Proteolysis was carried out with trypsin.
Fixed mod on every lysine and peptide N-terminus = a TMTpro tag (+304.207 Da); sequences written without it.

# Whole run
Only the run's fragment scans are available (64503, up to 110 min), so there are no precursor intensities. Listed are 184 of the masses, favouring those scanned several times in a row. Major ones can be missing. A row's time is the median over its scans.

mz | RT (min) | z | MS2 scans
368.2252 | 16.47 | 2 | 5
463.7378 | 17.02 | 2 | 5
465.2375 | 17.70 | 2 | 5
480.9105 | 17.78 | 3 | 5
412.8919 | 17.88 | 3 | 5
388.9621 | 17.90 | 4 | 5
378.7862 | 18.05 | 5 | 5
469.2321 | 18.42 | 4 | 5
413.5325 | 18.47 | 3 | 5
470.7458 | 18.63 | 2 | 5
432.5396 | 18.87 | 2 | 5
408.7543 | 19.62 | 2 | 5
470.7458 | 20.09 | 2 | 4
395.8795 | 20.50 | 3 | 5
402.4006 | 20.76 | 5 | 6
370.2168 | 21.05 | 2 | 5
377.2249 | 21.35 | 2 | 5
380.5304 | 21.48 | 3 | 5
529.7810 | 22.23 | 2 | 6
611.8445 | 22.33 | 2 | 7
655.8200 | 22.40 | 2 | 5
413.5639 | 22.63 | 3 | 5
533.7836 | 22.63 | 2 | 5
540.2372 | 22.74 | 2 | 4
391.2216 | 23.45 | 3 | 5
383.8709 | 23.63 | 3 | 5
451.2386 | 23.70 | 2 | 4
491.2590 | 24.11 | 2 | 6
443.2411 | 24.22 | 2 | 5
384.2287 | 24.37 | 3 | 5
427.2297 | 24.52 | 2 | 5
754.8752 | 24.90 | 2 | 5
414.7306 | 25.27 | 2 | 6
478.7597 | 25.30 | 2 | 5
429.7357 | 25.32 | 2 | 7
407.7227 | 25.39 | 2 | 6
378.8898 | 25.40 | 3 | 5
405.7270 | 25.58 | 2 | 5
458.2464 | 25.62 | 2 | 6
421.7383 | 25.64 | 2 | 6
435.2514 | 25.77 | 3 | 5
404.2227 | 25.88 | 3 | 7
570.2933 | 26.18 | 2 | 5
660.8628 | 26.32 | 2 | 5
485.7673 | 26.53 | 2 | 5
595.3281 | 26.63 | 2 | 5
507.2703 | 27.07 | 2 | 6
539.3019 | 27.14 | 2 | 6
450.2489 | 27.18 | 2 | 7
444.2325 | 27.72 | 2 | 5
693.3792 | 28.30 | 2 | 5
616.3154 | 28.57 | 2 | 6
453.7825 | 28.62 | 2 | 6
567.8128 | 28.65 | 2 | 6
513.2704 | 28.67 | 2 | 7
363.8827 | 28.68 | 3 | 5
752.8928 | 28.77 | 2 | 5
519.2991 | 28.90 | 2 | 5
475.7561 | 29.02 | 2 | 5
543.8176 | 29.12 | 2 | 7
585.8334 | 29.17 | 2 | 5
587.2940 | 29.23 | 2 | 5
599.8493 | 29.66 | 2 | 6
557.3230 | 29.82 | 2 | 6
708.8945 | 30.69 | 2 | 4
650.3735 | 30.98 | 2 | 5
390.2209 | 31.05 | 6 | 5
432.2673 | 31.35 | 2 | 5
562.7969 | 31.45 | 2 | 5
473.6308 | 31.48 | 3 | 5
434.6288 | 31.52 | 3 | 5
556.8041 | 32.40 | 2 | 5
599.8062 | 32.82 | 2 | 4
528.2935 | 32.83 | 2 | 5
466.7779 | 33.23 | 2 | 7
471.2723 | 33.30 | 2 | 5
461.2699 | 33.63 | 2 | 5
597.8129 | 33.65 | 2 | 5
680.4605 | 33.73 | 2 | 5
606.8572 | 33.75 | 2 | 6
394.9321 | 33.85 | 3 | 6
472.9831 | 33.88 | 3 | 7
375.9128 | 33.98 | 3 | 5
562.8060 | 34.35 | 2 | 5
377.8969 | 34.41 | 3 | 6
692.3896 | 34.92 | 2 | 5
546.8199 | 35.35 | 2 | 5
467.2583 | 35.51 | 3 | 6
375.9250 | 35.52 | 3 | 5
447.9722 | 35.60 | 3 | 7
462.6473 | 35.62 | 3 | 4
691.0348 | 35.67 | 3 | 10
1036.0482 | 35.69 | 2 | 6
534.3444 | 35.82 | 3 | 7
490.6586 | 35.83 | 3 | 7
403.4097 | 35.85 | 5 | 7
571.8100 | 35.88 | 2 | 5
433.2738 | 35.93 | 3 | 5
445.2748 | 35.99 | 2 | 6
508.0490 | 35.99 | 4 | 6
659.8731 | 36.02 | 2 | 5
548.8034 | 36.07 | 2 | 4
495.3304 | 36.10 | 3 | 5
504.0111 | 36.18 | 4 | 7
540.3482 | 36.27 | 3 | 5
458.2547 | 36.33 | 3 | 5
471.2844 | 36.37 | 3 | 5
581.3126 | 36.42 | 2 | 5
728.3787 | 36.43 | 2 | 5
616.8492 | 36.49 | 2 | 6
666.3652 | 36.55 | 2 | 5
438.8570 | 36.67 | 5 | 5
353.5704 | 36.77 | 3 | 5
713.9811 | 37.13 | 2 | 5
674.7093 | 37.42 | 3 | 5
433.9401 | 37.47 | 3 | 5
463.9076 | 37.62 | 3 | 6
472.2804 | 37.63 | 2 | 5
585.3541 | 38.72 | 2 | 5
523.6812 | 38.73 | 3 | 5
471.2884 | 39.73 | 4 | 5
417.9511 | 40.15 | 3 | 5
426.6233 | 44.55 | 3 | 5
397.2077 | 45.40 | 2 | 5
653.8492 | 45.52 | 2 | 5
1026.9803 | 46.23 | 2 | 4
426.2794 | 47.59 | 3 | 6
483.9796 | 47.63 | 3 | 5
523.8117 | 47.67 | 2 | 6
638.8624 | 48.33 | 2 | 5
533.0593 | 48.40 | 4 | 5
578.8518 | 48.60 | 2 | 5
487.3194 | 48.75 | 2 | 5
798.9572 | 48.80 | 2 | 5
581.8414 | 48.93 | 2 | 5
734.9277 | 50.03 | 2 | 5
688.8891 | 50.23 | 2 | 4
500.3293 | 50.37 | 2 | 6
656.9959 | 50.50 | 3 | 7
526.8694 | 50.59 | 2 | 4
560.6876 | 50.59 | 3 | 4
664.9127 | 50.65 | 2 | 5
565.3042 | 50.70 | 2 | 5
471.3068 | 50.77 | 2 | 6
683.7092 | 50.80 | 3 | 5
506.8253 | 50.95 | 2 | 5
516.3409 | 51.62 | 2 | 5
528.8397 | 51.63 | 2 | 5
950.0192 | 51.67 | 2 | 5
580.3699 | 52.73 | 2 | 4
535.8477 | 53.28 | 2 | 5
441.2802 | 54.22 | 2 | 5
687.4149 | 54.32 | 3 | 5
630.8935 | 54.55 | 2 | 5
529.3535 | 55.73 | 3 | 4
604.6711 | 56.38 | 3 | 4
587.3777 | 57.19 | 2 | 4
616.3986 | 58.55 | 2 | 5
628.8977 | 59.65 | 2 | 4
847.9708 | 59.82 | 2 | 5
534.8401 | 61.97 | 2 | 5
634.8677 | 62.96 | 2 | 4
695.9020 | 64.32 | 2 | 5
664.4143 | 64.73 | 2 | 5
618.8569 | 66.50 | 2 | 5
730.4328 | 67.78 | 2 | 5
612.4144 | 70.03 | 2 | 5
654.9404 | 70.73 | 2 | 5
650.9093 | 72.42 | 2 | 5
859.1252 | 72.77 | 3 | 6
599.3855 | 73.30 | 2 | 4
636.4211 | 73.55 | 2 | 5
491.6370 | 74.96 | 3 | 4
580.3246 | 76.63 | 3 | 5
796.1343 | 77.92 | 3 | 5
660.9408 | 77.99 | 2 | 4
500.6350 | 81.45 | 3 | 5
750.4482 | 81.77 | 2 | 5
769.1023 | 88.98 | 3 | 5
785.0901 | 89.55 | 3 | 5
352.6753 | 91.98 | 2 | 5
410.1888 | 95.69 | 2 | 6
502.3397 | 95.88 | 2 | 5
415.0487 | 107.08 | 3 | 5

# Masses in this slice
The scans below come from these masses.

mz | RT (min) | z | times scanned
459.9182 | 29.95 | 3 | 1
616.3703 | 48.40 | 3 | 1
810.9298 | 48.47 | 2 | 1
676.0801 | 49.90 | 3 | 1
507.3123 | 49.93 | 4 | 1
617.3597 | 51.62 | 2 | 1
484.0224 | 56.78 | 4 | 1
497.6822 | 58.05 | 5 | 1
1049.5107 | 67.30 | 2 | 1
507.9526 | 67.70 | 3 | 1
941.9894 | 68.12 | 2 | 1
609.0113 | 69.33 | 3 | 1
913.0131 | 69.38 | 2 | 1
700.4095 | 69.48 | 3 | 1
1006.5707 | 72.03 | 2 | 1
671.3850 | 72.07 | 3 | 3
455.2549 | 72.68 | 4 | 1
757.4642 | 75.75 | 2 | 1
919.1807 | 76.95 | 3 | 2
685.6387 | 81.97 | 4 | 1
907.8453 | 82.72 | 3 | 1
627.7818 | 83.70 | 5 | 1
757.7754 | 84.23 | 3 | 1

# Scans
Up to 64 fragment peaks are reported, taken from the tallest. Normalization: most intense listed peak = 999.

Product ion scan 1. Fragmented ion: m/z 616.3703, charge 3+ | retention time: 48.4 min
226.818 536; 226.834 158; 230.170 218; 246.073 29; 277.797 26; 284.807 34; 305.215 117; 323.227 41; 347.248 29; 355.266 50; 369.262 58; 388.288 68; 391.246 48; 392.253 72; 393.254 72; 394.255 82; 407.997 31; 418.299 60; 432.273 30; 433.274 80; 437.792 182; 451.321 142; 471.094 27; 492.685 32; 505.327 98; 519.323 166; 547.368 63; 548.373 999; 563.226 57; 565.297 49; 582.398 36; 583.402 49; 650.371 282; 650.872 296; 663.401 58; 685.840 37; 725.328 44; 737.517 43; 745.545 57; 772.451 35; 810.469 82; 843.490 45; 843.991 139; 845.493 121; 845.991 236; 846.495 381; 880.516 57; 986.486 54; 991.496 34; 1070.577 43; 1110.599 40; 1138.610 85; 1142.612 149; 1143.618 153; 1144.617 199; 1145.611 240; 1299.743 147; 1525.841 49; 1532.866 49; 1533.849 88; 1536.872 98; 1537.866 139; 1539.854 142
Labelled peaks: 451.321: y_1 +K; 548.373: y_2 +P; 663.401: y_3 +D; 810.469: y_4 +F; 1110.599: y_6 +HY; 737.517: b_1 +K; 369.262: b_1++; 437.792: b_2++ +H; 519.323: b_3++ +Y; 1299.743: b_5 +FD; 650.371: b_5++; 563.226: int. HYFD; 305.215: tag ion; 650.872: b_5++ isotope
Sequence: KHYFDPK [secure]

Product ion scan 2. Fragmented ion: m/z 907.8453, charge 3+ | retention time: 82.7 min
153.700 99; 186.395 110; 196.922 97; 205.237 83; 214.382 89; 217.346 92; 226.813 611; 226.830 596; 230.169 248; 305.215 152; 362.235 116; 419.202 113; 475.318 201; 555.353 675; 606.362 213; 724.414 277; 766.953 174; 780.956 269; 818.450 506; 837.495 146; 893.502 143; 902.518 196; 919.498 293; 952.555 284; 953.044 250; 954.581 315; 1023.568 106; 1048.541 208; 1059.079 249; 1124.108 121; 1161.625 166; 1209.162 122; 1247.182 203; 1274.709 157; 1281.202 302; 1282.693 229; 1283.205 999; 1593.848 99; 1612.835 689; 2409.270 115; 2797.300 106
Labelled peaks: 818.450: y_7; 919.498: y_8 +T; 1048.541: y_9 +E; 1161.625: y_10 +I; 1274.709: y_11 +I; 1612.835: y_15; 1124.108: y_18++ +MAK; 362.235: b_1 +G; 475.318: b_2 +L; 606.362: b_3 +M; 555.353: b_5++ +AK; 724.414: b_9++; 780.956: b_10++ +I; 837.495: b_11++ +I; 419.202: y_3-NH3; 893.502: b_12-NH3++; 305.215: tag ion
Sequence: GLMAKPD[-18.0106]GSIIETPITANFR [outside chance]; alternatively GLMAKPDGS[-18.0106]IIETPITANFR [outside chance]

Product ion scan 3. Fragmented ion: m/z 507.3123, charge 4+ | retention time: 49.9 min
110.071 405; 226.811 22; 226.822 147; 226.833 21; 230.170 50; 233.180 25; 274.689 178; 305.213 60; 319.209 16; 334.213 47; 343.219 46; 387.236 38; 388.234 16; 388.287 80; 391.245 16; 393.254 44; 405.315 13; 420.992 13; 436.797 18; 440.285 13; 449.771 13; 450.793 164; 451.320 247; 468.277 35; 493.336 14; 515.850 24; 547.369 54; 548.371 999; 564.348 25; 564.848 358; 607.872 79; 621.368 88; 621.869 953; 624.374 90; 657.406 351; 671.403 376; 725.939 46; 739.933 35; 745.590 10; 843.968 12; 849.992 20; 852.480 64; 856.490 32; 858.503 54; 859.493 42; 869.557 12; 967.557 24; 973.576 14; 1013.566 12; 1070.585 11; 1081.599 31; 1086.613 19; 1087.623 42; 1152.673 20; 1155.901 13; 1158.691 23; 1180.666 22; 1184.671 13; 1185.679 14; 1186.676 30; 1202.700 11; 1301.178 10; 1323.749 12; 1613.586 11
Labelled peaks: 451.320: y_1 +K; 548.371: y_2 +P; 274.689: y_2++; 343.219: y_3++ +H; 449.771: y_5++ +NV; 1013.566: y_6 +D; 468.277: b_1 +Y; 450.793: b_2++ +K; 564.848: b_4++ +LD; 621.869: b_5++ +N; 671.403: b_6++ +V; 739.933: b_7++ +H; 440.285: a_1; 110.071: imm. H; 305.213: tag ion
Sequence: YKLDNVHPK [secure]

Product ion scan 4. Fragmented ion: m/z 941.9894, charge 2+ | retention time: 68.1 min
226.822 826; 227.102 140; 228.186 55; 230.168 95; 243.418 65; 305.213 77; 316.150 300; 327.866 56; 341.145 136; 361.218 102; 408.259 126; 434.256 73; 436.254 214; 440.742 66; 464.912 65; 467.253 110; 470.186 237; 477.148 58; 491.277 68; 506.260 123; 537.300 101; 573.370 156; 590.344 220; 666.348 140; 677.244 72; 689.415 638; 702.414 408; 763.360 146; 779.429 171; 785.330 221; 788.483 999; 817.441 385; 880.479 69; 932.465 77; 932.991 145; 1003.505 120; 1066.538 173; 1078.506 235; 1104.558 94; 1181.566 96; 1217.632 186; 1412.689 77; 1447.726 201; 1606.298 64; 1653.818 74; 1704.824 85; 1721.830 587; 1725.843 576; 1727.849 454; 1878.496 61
Labelled peaks: 361.218: y_3 +VSR; 573.370: y_5 +VI; 702.414: y_6 +E; 817.441: y_7 +D; 932.465: y_8 +D; 1003.505: y_9 +A; 1104.558: y_10 +T; 1217.632: y_11 +L; 1447.726: y_13 +TE; 436.254: b_1 +M; 537.300: b_2 +T; 666.348: b_3 +E; 779.429: b_4 +L; 880.479: b_5 +T; 1066.538: b_7 +AD; 1181.566: b_8 +D; 408.259: a_1; 932.991: precursor-H2O++; 305.213: tag ion
Sequence: MTELTADDEVIVSR [secure]

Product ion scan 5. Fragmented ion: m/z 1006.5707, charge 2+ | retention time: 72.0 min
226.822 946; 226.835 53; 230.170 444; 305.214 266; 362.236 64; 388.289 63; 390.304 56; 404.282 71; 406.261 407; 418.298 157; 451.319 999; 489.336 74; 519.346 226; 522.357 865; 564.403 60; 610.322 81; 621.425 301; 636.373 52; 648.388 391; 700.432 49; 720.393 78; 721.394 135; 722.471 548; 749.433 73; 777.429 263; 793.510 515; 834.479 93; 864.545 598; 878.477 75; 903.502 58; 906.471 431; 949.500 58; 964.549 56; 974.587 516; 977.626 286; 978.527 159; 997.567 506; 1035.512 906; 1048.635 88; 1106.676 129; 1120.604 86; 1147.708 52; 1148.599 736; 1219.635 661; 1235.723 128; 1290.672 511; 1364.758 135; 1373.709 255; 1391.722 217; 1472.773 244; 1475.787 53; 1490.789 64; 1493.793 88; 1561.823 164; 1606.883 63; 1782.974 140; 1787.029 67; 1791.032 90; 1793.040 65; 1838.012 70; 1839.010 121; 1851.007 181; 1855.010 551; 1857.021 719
Labelled peaks: 451.319: y_1 +K; 522.357: y_2 +A; 621.425: y_3 +V; 722.471: y_4 +T; 793.510: y_5 +A; 864.545: y_6 +A; 977.626: y_7 +I; 1106.676: y_8 +E; 1235.723: y_9 +E; 1364.758: y_10 +E; 1493.793: y_11 +E; 1606.883: y_12 +L; 406.261: b_1 +T; 519.346: b_2 +L; 648.388: b_3 +E; 777.429: b_4 +E; 906.471: b_5 +E; 1035.512: b_6 +E; 1148.599: b_7 +I; 1219.635: b_8 +A; 1290.672: b_9 +A; 1391.722: b_10 +T; 1490.789: b_11 +V; 1561.823: b_12 +A; 1475.787: y_11-H2O; 1373.709: b_10-H2O; 1472.773: b_11-H2O; 749.433: a_4; 878.477: a_5; 1120.604: a_7; 997.567: precursor-H2O++; 305.214: tag ion
Sequence: TLEEEEIAATVAK [secure]

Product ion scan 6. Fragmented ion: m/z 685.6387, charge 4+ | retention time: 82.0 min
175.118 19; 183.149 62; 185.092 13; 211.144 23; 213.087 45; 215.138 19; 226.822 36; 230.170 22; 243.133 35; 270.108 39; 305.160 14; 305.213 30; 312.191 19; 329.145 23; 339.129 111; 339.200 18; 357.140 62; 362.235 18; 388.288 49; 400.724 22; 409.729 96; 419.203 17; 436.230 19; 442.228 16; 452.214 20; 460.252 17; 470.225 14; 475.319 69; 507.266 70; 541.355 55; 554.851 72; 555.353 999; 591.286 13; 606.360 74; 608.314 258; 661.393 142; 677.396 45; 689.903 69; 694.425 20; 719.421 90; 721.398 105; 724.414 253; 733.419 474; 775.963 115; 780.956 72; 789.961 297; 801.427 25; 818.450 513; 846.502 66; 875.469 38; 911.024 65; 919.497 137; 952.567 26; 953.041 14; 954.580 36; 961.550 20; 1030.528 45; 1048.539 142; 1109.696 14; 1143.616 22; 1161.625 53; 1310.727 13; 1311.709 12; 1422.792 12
Labelled peaks: 175.118: y_1 +R; 436.230: y_3 +NF; 507.266: y_4 +A; 608.314: y_5 +T; 721.398: y_6 +I; 818.450: y_7 +P; 409.729: y_7++; 919.497: y_8 +T; 460.252: y_8++; 1048.539: y_9 +E; 1161.625: y_10 +I; 362.235: b_1 +G; 475.319: b_2 +L; 606.360: b_3 +M; 677.396: b_4 +A; 1109.696: b_5 +K; 555.353: b_5++; 661.393: b_7++ +PD; 689.903: b_8++ +G; 733.419: b_9++ +S; 789.961: b_10++ +I; 846.502: b_11++ +I; 911.024: b_12++ +E; 961.550: b_13++ +T; 305.160: y_2-NH3; 419.203: y_3-NH3; 591.286: y_5-NH3; 801.427: y_7-NH3; 400.724: y_7-H2O++; 1030.528: y_9-H2O; 1143.616: y_10-H2O; 724.414: b_9-H2O++; 780.956: b_10-H2O++; 953.041: b_13-NH3++; 183.149: int. PI-CO; 185.092: int. PD-CO; 211.144: int. PI; 213.087: int. PD; 215.138: int. IT; 243.133: int. IE; 270.108: int. PDG; 312.191: int. TPI; 357.140: int. PDGS; 470.225: int. PDGSI; 305.213: tag ion
Sequence: GLMAKPDGSIIETPITANFR [secure]

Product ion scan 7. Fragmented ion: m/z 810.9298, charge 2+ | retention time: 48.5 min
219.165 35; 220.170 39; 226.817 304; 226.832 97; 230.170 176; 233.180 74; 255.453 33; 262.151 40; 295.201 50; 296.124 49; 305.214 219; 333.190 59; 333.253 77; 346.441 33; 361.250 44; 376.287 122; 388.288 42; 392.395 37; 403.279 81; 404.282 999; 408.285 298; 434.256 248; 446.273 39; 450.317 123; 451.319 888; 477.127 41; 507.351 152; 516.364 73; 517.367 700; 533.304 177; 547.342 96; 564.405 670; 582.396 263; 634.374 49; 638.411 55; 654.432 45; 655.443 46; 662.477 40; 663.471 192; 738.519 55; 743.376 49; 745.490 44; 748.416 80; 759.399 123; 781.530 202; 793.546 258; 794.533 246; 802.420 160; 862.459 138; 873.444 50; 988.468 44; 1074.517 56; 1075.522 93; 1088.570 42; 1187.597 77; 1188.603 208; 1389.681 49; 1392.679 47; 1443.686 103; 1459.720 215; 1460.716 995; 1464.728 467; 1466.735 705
Labelled peaks: 262.151: y_2 +SR; 333.190: y_3 +A; 446.273: y_4 +L; 533.304: y_5 +S; 759.399: y_7 +PE; 873.444: y_8 +N; 1074.517: y_10 +SN; 1187.597: y_11 +L; 434.256: b_1 +E; 547.342: b_2 +L; 634.374: b_3 +S; 748.416: b_4 +N; 862.459: b_5 +N; 802.420: precursor-NH3++; 305.214: tag ion
Sequence: ELSNNPESLASR [probable]

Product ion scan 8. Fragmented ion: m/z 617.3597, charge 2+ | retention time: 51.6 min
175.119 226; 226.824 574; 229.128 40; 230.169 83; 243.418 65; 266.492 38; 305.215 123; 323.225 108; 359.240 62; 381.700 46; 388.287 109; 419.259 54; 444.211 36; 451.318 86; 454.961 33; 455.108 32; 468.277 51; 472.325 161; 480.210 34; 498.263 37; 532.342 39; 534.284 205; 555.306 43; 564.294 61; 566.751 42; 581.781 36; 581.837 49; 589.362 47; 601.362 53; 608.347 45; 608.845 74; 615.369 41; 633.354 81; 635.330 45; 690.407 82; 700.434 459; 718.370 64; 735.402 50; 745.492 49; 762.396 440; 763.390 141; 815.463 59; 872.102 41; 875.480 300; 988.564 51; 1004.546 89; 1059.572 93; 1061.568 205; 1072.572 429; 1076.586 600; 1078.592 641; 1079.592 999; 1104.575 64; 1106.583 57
Labelled peaks: 175.119: y_1 +R; 359.240: y_3 +IA; 472.325: y_4 +I; 601.362: y_5 +E; 700.434: y_6 +V; 815.463: y_7 +D; 419.259: b_1 +N; 534.284: b_2 +D; 633.354: b_3 +V; 762.396: b_4 +E; 875.480: b_5 +I; 988.564: b_6 +I; 229.128: y_2-NH3; 608.845: precursor-NH3++; 305.215: tag ion
Sequence: NDVEIIAR [secure]

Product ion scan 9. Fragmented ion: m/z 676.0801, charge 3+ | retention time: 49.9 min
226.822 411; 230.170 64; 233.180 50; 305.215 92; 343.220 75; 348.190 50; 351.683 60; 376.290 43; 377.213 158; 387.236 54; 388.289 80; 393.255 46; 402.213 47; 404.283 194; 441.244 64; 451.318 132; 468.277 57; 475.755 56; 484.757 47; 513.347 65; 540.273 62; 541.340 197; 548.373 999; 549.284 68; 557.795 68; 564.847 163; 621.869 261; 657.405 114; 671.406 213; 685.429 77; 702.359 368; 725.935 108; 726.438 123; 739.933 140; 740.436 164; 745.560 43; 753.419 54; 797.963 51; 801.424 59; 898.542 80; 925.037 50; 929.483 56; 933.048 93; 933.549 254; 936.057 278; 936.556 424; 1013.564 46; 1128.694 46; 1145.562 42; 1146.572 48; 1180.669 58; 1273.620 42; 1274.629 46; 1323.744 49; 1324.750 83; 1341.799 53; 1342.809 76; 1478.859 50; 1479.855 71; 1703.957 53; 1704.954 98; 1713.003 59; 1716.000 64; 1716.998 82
Same neutral mass as scan 3, at another charge and at about the same time. Recurring here: scan 3's b_4++, b_5++, b_6++, b_7++, y_1, y_2, y_3++ and y_6.
Labelled peaks: 451.318: y_1 +K; 548.373: y_2 +P; 685.429: y_3 +H; 343.220: y_3++; 898.542: y_5 +NV; 1013.564: y_6 +D; 468.277: b_1 +Y; 1128.694: b_4 +KLD; 564.847: b_4++; 621.869: b_5++ +N; 1341.799: b_6 +V; 671.406: b_6++; 1478.859: b_7 +H; 739.933: b_7++; 305.215: tag ion; 740.436: b_7++ isotope; 1342.809: b_6 isotope; 1479.855: b_7 isotope
Sequence: YKLDNVHPK [secure]

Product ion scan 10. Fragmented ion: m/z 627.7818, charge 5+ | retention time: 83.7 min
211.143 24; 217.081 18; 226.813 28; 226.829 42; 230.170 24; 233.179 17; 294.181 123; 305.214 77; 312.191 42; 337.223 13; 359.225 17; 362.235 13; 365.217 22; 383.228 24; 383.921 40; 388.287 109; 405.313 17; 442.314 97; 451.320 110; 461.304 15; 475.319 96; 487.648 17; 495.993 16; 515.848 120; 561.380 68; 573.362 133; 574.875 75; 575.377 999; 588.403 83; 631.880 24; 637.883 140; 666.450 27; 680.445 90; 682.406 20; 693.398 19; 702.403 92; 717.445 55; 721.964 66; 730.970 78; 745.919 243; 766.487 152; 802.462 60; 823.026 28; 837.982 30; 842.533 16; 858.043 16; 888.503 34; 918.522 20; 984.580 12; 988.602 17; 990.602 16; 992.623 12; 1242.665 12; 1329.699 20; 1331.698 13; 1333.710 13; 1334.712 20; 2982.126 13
Labelled peaks: 451.320: y_1 +K; 442.314: y_2++ +K; 515.848: y_3++ +F; 573.362: y_4++ +D; 637.883: y_5++ +E; 702.403: y_6++ +E; 745.919: y_7++ +S; 802.462: y_8++ +L; 837.982: y_9++ +A; 888.503: y_10++ +T; 362.235: b_1 +G; 475.319: b_2 +L; 588.403: b_3 +L; 717.445: b_4 +E; 575.377: b_5++ +K; 680.445: b_7++ +PL; 730.970: b_8++ +T; 766.487: b_9++ +A; 823.026: b_10++ +L; 693.398: y_6-H2O++; 721.964: b_8-H2O++; 211.143: int. PL; 217.081: int. SE; 294.181: int. PLT-H2O; 312.191: int. PLT; 383.228: int. PLTA; 305.214: tag ion
Sequence: GLLEKPLTALSEEDFKK [secure]

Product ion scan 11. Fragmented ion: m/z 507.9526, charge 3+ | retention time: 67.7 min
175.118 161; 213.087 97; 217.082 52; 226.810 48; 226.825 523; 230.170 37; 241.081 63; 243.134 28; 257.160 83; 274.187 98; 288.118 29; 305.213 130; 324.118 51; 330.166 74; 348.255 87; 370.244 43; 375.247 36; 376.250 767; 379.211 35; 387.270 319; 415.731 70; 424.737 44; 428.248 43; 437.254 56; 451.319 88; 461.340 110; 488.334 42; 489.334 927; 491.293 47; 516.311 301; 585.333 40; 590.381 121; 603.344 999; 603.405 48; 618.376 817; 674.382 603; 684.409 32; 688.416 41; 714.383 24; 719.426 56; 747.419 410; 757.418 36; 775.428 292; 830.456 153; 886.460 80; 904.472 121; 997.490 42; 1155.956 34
Labelled peaks: 175.118: y_1 +R; 274.187: y_2 +V; 387.270: y_3 +I; 516.311: y_4 +E; 603.344: y_5 +S; 674.382: y_6 +A; 775.428: y_7 +T; 904.472: y_8 +E; 376.250: b_1 +A; 489.334: b_2 +L; 618.376: b_3 +E; 747.419: b_4 +E; 257.160: y_2-NH3; 370.244: y_3-NH3; 585.333: y_5-H2O; 757.418: y_7-H2O; 379.211: y_7-H2O++; 886.460: y_8-H2O; 830.456: b_5-H2O; 348.255: a_1; 461.340: a_2; 590.381: a_3; 719.426: a_4; 217.082: int. SE; 243.134: int. LE; 288.118: int. ASE; 330.166: int. SEI; 305.213: tag ion
Sequence: ALEETASEIVR [secure]

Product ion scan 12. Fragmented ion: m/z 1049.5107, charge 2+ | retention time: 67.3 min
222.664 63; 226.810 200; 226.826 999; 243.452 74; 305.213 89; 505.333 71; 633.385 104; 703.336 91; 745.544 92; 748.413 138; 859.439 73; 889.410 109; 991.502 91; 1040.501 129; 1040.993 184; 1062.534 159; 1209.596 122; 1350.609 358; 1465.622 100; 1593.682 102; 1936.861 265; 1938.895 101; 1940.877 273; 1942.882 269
Labelled peaks: 703.336: y_6; 889.410: y_7 +W; 1350.609: y_11; 1465.622: y_12 +D; 1593.682: y_13 +Q; 505.333: b_2 +SI; 633.385: b_3 +Q; 748.413: b_4 +D; 991.502: b_6 +NE; 1062.534: b_7 +A; 1209.596: b_8 +F; 1040.501: precursor-H2O++; 1040.993: precursor-NH3++; 305.213: tag ion
Sequence: SIQDNEAFWAEQAER [secure]

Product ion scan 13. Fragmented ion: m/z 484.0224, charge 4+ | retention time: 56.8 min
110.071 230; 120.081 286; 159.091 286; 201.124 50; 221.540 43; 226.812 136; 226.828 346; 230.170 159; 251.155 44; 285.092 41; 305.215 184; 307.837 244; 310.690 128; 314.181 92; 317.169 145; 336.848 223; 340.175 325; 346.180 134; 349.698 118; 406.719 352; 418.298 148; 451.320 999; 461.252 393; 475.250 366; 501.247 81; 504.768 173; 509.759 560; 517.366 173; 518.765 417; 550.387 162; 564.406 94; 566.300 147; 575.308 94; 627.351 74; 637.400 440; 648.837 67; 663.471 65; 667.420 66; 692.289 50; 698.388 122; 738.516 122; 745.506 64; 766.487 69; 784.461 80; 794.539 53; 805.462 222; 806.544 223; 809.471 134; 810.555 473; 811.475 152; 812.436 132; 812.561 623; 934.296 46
Labelled peaks: 451.320: y_1 +K; 637.400: y_2 +W; 784.461: y_3 +F; 627.351: b_4; 314.181: b_4++; 698.388: b_5 +A; 349.698: b_5++; 812.436: b_6 +N; 406.719: b_6++; 475.250: b_7++ +H; 317.169: b_7+++; 518.765: b_8++ +S; 346.180: b_8+++; 575.308: b_9++ +L; 648.837: b_10++ +F; 310.690: y_2-NH3++; 509.759: b_8-H2O++; 566.300: b_9-H2O++; 201.124: int. SL; 110.071: imm. H; 120.081: imm. F; 159.091: imm. W; 305.215: tag ion
Sequence: AGGHANHSLFWK [secure]

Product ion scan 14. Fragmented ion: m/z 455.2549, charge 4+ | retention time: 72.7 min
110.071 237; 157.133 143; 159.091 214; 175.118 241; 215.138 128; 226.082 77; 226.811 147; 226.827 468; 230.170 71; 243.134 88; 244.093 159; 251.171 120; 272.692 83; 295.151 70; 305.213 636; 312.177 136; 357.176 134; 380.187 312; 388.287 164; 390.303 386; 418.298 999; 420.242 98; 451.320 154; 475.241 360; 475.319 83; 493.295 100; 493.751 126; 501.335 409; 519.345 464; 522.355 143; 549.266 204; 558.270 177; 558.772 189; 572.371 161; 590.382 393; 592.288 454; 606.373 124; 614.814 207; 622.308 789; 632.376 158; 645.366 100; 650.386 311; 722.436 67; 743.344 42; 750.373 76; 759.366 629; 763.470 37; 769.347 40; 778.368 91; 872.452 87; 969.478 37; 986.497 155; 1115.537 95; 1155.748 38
Labelled peaks: 175.118: y_1 +R; 312.177: y_2 +H; 475.241: y_3 +Y; 622.308: y_4 +F; 759.366: y_5 +H; 380.187: y_5++; 872.452: y_6 +L; 986.497: y_7 +N; 493.751: y_7++; 1115.537: y_8 +E; 558.270: y_8++; 614.814: y_9++ +L; 418.298: b_1 +L; 519.345: b_2 +T; 590.382: b_3 +A; 295.151: y_2-NH3; 549.266: y_8-H2O++; 501.335: b_2-H2O; 572.371: b_3-H2O; 390.303: a_1; 215.138: int. LE-CO; 226.082: int. EN-H2O; 243.134: int. LE; 244.093: int. EN; 357.176: int. LEN; 110.071: imm. H; 305.213: tag ion; 558.772: y_8++ isotope
Sequence: LTALENLHFYHR [secure]

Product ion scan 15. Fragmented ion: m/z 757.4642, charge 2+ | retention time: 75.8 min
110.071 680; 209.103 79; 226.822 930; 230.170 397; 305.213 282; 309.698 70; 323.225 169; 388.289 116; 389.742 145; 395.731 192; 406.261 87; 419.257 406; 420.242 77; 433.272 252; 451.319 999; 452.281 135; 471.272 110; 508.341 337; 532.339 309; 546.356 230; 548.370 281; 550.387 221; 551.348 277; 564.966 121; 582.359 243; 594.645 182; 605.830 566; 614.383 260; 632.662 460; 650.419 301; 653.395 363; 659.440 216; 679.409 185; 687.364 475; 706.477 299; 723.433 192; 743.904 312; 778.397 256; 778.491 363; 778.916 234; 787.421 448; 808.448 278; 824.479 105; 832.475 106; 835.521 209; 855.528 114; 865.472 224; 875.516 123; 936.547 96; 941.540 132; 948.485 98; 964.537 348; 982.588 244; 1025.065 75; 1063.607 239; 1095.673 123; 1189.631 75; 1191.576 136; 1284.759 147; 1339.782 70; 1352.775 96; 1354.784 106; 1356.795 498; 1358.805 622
Labelled peaks: 451.319: y_1 +K; 550.387: y_2 +V; 706.477: y_4 +GV; 835.521: y_5 +E; 982.588: y_6 +F; 1095.673: y_7 +I; 419.257: b_1 +N; 532.339: b_2 +I; 679.409: b_3 +F; 808.448: b_4 +E; 865.472: b_5 +G; 964.537: b_6 +V; 1063.607: b_7 +V; 936.547: a_6; 305.213: tag ion
Sequence: NIFEGVVK [secure]

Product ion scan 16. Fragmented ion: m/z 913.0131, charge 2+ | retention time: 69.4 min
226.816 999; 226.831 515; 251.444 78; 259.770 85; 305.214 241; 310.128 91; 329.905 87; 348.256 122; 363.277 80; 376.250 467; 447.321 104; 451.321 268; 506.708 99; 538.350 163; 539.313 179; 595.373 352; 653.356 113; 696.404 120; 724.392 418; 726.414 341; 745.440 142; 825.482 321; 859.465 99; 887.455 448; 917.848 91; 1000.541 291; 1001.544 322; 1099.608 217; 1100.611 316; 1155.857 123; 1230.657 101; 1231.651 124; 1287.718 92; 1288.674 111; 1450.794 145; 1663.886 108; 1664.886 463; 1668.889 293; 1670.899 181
Labelled peaks: 451.321: y_1 +K; 538.350: y_2 +S; 595.373: y_3 +G; 726.414: y_4 +M; 825.482: y_5 +V; 376.250: b_1 +A; 539.313: b_2 +Y; 653.356: b_4 +GG; 724.392: b_5 +A; 887.455: b_6 +Y; 1000.541: b_7 +I; 1099.608: b_8 +V; 1230.657: b_9 +M; 348.256: a_1; 859.465: a_6; 305.214: tag ion; 1001.544: b_7 isotope; 1231.651: b_9 isotope
Sequence: AYGGAYIVMGSK [secure]

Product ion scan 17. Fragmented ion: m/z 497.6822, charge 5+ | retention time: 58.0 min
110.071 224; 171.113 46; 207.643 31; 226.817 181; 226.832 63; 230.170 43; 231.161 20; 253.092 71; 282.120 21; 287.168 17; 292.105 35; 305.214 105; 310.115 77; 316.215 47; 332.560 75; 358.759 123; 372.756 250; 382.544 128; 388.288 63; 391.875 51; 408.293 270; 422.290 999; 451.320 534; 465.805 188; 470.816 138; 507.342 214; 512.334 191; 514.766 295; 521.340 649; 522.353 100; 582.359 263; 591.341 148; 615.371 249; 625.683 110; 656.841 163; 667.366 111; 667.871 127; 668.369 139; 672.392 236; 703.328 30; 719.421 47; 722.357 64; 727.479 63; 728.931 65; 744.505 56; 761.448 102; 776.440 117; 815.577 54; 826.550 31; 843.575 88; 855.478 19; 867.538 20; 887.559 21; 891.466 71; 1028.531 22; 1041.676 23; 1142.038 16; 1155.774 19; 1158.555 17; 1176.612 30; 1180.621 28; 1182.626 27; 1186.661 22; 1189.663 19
Labelled peaks: 451.320: y_1 +K; 582.359: y_2 +M; 719.421: y_3 +H; 776.440: y_4 +G; 891.466: y_5 +D; 1028.531: y_6 +H; 514.766: y_6++; 656.841: y_9++ +GNL; 722.357: y_10++ +M; 231.161: b_1++ +R; 316.215: b_3++ +VA; 744.505: b_4 +L; 372.756: b_4++; 843.575: b_5 +V; 422.290: b_5++; 470.816: b_6++ +P; 1041.676: b_7 +T; 521.340: b_7++; 615.371: b_9++ +MG; 672.392: b_10++ +N; 728.931: b_11++ +L; 727.479: b_4-NH3; 826.550: b_5-NH3; 512.334: b_7-H2O++; 815.577: a_5; 171.113: int. VA; 253.092: int. HD; 310.115: int. HDG; 110.071: imm. H; 305.214: tag ion
Sequence: RVALVPTMGNLHDGHMK [secure]

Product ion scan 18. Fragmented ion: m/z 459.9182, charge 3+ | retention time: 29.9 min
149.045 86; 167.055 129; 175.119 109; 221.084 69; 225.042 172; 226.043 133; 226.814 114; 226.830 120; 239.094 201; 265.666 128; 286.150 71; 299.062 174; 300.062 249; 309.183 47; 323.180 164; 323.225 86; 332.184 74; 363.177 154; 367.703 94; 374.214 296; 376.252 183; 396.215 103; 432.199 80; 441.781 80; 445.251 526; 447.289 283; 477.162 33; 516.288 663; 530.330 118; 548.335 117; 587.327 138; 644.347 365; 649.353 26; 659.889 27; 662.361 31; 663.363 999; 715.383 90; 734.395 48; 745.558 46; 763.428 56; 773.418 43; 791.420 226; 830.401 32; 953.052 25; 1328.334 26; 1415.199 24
Labelled peaks: 175.119: y_1 +R; 374.214: y_3 +AQ; 445.251: y_4 +A; 516.288: y_5 +A; 587.327: y_6 +A; 644.347: y_7 +G; 715.383: y_8 +A; 376.252: b_1 +A; 447.289: b_2 +A; 548.335: b_3 +T; 663.363: b_4 +D; 734.395: b_5 +A; 791.420: b_6 +G; 286.150: y_2-NH3; 530.330: b_3-H2O; 773.418: b_6-H2O; 763.428: a_6
Sequence: AATDAGAAAAQR [secure]

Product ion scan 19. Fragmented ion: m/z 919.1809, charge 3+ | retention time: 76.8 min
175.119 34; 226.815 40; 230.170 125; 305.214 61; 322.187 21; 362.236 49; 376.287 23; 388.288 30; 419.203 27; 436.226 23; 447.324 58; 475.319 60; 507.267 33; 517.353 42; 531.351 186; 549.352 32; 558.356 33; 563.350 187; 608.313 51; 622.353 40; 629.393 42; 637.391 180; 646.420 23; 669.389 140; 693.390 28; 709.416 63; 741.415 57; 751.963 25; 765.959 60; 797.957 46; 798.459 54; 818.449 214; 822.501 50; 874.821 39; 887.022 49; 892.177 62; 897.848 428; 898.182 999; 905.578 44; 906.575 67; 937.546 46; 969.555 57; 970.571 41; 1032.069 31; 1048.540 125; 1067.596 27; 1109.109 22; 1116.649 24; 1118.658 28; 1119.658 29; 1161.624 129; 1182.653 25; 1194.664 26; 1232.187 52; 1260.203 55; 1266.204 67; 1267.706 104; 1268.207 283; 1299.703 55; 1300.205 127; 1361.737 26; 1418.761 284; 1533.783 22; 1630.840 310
Relative to scan 6, the neutral mass is about 16.00 Da heavier. The peaks in common include that scan's b_2, y_1, y_3, y_4, y_5, y_7, y_9 and y_10. Moved by the same mass, divided by the ion's charge: that scan's b_3 to 622.353, b_4 to 693.390, b_5++ to 563.350, b_7++ to 669.389, b_9++ to 741.415.
Labelled peaks: 175.119: y_1 +R; 322.187: y_2 +F; 436.226: y_3 +N; 507.267: y_4 +A; 608.313: y_5 +T; 818.449: y_7 +PI; 1048.540: y_9 +ET; 1161.624: y_10 +I; 1361.737: y_12 +SI; 1418.761: y_13 +G; 1533.783: y_14 +D; 1630.840: y_15 +P; 1032.069: y_16++ +K; 1067.596: y_17++ +A; 362.236: b_1 +G; 475.319: b_2 +L; 622.353: b_3 +M[+15.9949]; 693.390: b_4 +A; 563.350: b_5++ +K; 669.389: b_7++ +PD; 741.415: b_9++ +GS; 797.957: b_10++ +I; 419.203: y_3-NH3; 558.356: b_3-CH4SO; 629.393: b_4-CH4SO; 447.324: a_2; 897.848: precursor-CH4SO+++; 305.214: tag ion; 798.459: b_10++ isotope; 898.182: precursor-CH4SO+++ isotope
Sequence: GLM[+15.9949]AKPDGSIIETPITANFR [secure]

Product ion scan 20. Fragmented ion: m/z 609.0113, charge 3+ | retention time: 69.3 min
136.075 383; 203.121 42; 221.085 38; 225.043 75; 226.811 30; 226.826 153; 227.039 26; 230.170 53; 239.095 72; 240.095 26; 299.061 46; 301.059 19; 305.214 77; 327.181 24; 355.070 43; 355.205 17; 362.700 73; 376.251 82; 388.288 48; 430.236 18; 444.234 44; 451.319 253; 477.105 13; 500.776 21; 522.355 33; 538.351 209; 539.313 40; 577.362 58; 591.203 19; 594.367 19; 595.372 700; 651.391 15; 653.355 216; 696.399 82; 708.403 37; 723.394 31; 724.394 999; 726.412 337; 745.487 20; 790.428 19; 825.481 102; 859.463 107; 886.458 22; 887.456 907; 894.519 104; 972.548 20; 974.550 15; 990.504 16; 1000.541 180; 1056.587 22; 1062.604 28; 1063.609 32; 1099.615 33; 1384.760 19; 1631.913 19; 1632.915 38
Same neutral mass as scan 16, at another charge and at about the same time. Recurring here: scan 16's b_6, b_7, b_8, y_1, y_2, y_3, y_4 and y_5.
Labelled peaks: 451.319: y_1 +K; 538.351: y_2 +S; 595.372: y_3 +G; 726.412: y_4 +M; 825.481: y_5 +V; 376.251: b_1 +A; 539.313: b_2 +Y; 653.355: b_4 +GG; 724.394: b_5 +A; 887.456: b_6 +Y; 1000.541: b_7 +I; 1099.615: b_8 +V; 577.362: y_3-H2O; 708.403: y_4-H2O; 696.399: a_5; 859.463: a_6; 972.548: a_7; 136.075: imm. Y; 305.214: tag ion
Sequence: AYGGAYIVMGSK [secure]

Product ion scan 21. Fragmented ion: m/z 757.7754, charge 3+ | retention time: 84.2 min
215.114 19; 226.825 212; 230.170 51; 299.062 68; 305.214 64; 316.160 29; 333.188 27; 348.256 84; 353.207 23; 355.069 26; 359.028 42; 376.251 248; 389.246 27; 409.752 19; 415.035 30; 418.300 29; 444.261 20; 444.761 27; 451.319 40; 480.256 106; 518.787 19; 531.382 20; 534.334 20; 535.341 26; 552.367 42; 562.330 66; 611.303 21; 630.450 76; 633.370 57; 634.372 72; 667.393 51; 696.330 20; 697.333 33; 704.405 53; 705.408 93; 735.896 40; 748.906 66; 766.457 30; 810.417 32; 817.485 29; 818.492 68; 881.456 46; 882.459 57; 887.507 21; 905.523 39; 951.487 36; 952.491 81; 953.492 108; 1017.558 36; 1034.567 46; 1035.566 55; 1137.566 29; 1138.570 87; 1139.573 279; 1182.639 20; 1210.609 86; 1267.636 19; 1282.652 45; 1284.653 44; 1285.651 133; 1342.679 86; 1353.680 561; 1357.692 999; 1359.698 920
Labelled peaks: 451.319: y_1 +K; 552.367: y_2 +T; 667.393: y_3 +D; 766.457: y_4 +V; 704.405: y_11++; 418.300: b_1 +I; 531.382: b_2 +L; 630.450: b_3 +V; 535.341: y_2-NH3; 305.214: tag ion
Sequence: ILVM[+15.9949]SN[+0.9840]GLVSGIVDTK [favoured]

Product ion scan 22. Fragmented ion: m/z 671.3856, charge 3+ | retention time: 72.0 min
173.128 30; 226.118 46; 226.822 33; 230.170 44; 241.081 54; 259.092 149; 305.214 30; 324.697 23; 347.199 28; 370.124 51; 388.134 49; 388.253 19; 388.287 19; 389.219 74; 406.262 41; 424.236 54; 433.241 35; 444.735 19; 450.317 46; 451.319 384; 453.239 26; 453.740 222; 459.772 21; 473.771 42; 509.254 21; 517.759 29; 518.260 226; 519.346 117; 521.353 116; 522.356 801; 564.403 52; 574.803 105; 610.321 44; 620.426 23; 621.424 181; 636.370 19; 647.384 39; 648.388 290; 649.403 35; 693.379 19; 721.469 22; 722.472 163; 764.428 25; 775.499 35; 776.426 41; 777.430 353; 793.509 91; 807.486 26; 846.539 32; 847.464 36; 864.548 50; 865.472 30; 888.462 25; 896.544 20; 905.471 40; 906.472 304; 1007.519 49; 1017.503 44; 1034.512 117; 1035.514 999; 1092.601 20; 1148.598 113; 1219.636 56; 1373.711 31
The same neutral mass as scan 5, at another charge and at about the same time. Recurring here: that scan's b_7, b_8, y_1, y_2, y_3, y_4, y_5 and y_6.
Labelled peaks: 451.319: y_1 +K; 522.356: y_2 +A; 621.424: y_3 +V; 722.472: y_4 +T; 793.509: y_5 +A; 864.548: y_6 +A; 406.262: b_1 +T; 519.346: b_2 +L; 648.388: b_3 +E; 777.430: b_4 +E; 906.472: b_5 +E; 1035.514: b_6 +E; 1148.598: b_7 +I; 1219.636: b_8 +A; 775.499: y_5-H2O; 388.253: y_5-H2O++; 846.539: y_6-H2O; 888.462: b_5-H2O; 1017.503: b_6-H2O; 1373.711: b_10-H2O; 1007.519: a_6; 241.081: int. EE-H2O; 259.092: int. EE; 370.124: int. EEE-H2O; 388.134: int. EEE; 305.214: tag ion
Sequence: TLEEEEIAATVAK [secure]

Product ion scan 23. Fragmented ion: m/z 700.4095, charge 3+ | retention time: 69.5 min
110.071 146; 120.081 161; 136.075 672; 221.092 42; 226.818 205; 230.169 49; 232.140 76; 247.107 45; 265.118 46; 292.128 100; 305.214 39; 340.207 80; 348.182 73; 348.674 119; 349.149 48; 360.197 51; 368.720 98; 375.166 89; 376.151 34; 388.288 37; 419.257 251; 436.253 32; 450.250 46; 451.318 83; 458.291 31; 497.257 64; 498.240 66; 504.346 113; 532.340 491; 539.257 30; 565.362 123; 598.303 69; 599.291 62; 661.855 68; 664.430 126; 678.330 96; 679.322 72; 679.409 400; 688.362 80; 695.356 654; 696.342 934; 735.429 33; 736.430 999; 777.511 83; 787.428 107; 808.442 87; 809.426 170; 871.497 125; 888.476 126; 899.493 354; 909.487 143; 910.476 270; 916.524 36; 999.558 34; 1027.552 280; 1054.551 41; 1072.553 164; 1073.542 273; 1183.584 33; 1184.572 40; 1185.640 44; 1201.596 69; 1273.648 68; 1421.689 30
Labelled peaks: 451.318: y_1 +K; 565.362: y_2 +N; 664.430: y_3 +V; 777.511: y_4 +L; 688.362: b_3 +GYY; 787.428: b_4 +V; 888.476: b_5 +T; 1072.553: b_7 +PS; 1185.640: b_8 +I; 661.855: b_9++ +H; 1054.551: b_7-H2O; 110.071: imm. H; 136.075: imm. Y; 305.214: tag ion
Sequence: GYYVTPSIHLVNK [secure]
Another precursor seems to contribute: NIFGYQYTIPTHQGR (3+), giving 232.140: y_2; 360.197: y_3; 497.257: y_4; 532.340: b_2; 598.303: y_5; 679.409: b_3; 695.356: y_6; 736.430: b_4; 808.442: y_7; 899.493: b_5; 909.487: y_8; 1027.552: b_6

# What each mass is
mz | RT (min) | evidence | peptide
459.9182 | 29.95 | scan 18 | AATDAGAAAAQR
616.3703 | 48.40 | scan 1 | KHYFDPK
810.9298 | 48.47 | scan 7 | ELSNNPESLASR
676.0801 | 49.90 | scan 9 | YKLDNVHPK
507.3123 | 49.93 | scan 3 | YKLDNVHPK
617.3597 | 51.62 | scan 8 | NDVEIIAR
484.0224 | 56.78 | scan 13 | AGGHANHSLFWK
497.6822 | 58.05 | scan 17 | RVALVPTMGNLHDGHMK
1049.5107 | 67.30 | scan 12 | SIQDNEAFWAEQAER
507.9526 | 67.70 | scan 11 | ALEETASEIVR
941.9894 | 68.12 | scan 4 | MTELTADDEVIVSR
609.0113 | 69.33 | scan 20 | AYGGAYIVMGSK
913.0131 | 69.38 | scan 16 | AYGGAYIVMGSK
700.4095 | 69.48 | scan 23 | GYYVTPSIHLVNK
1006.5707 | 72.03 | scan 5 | TLEEEEIAATVAK
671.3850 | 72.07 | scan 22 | TLEEEEIAATVAK
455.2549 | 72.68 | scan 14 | LTALENLHFYHR
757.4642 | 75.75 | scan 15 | NIFEGVVK
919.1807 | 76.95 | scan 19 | GLM[+15.9949]AKPDGSIIETPITANFR
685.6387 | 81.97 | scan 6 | GLMAKPDGSIIETPITANFR
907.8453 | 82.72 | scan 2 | GLMAKPD[-18.0106]GSIIETPITANFR (only a guess)
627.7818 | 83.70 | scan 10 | GLLEKPLTALSEEDFKK
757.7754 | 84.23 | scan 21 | ILVM[+15.9949]SN[+0.9840]GLVSGIVDTK (uncertain)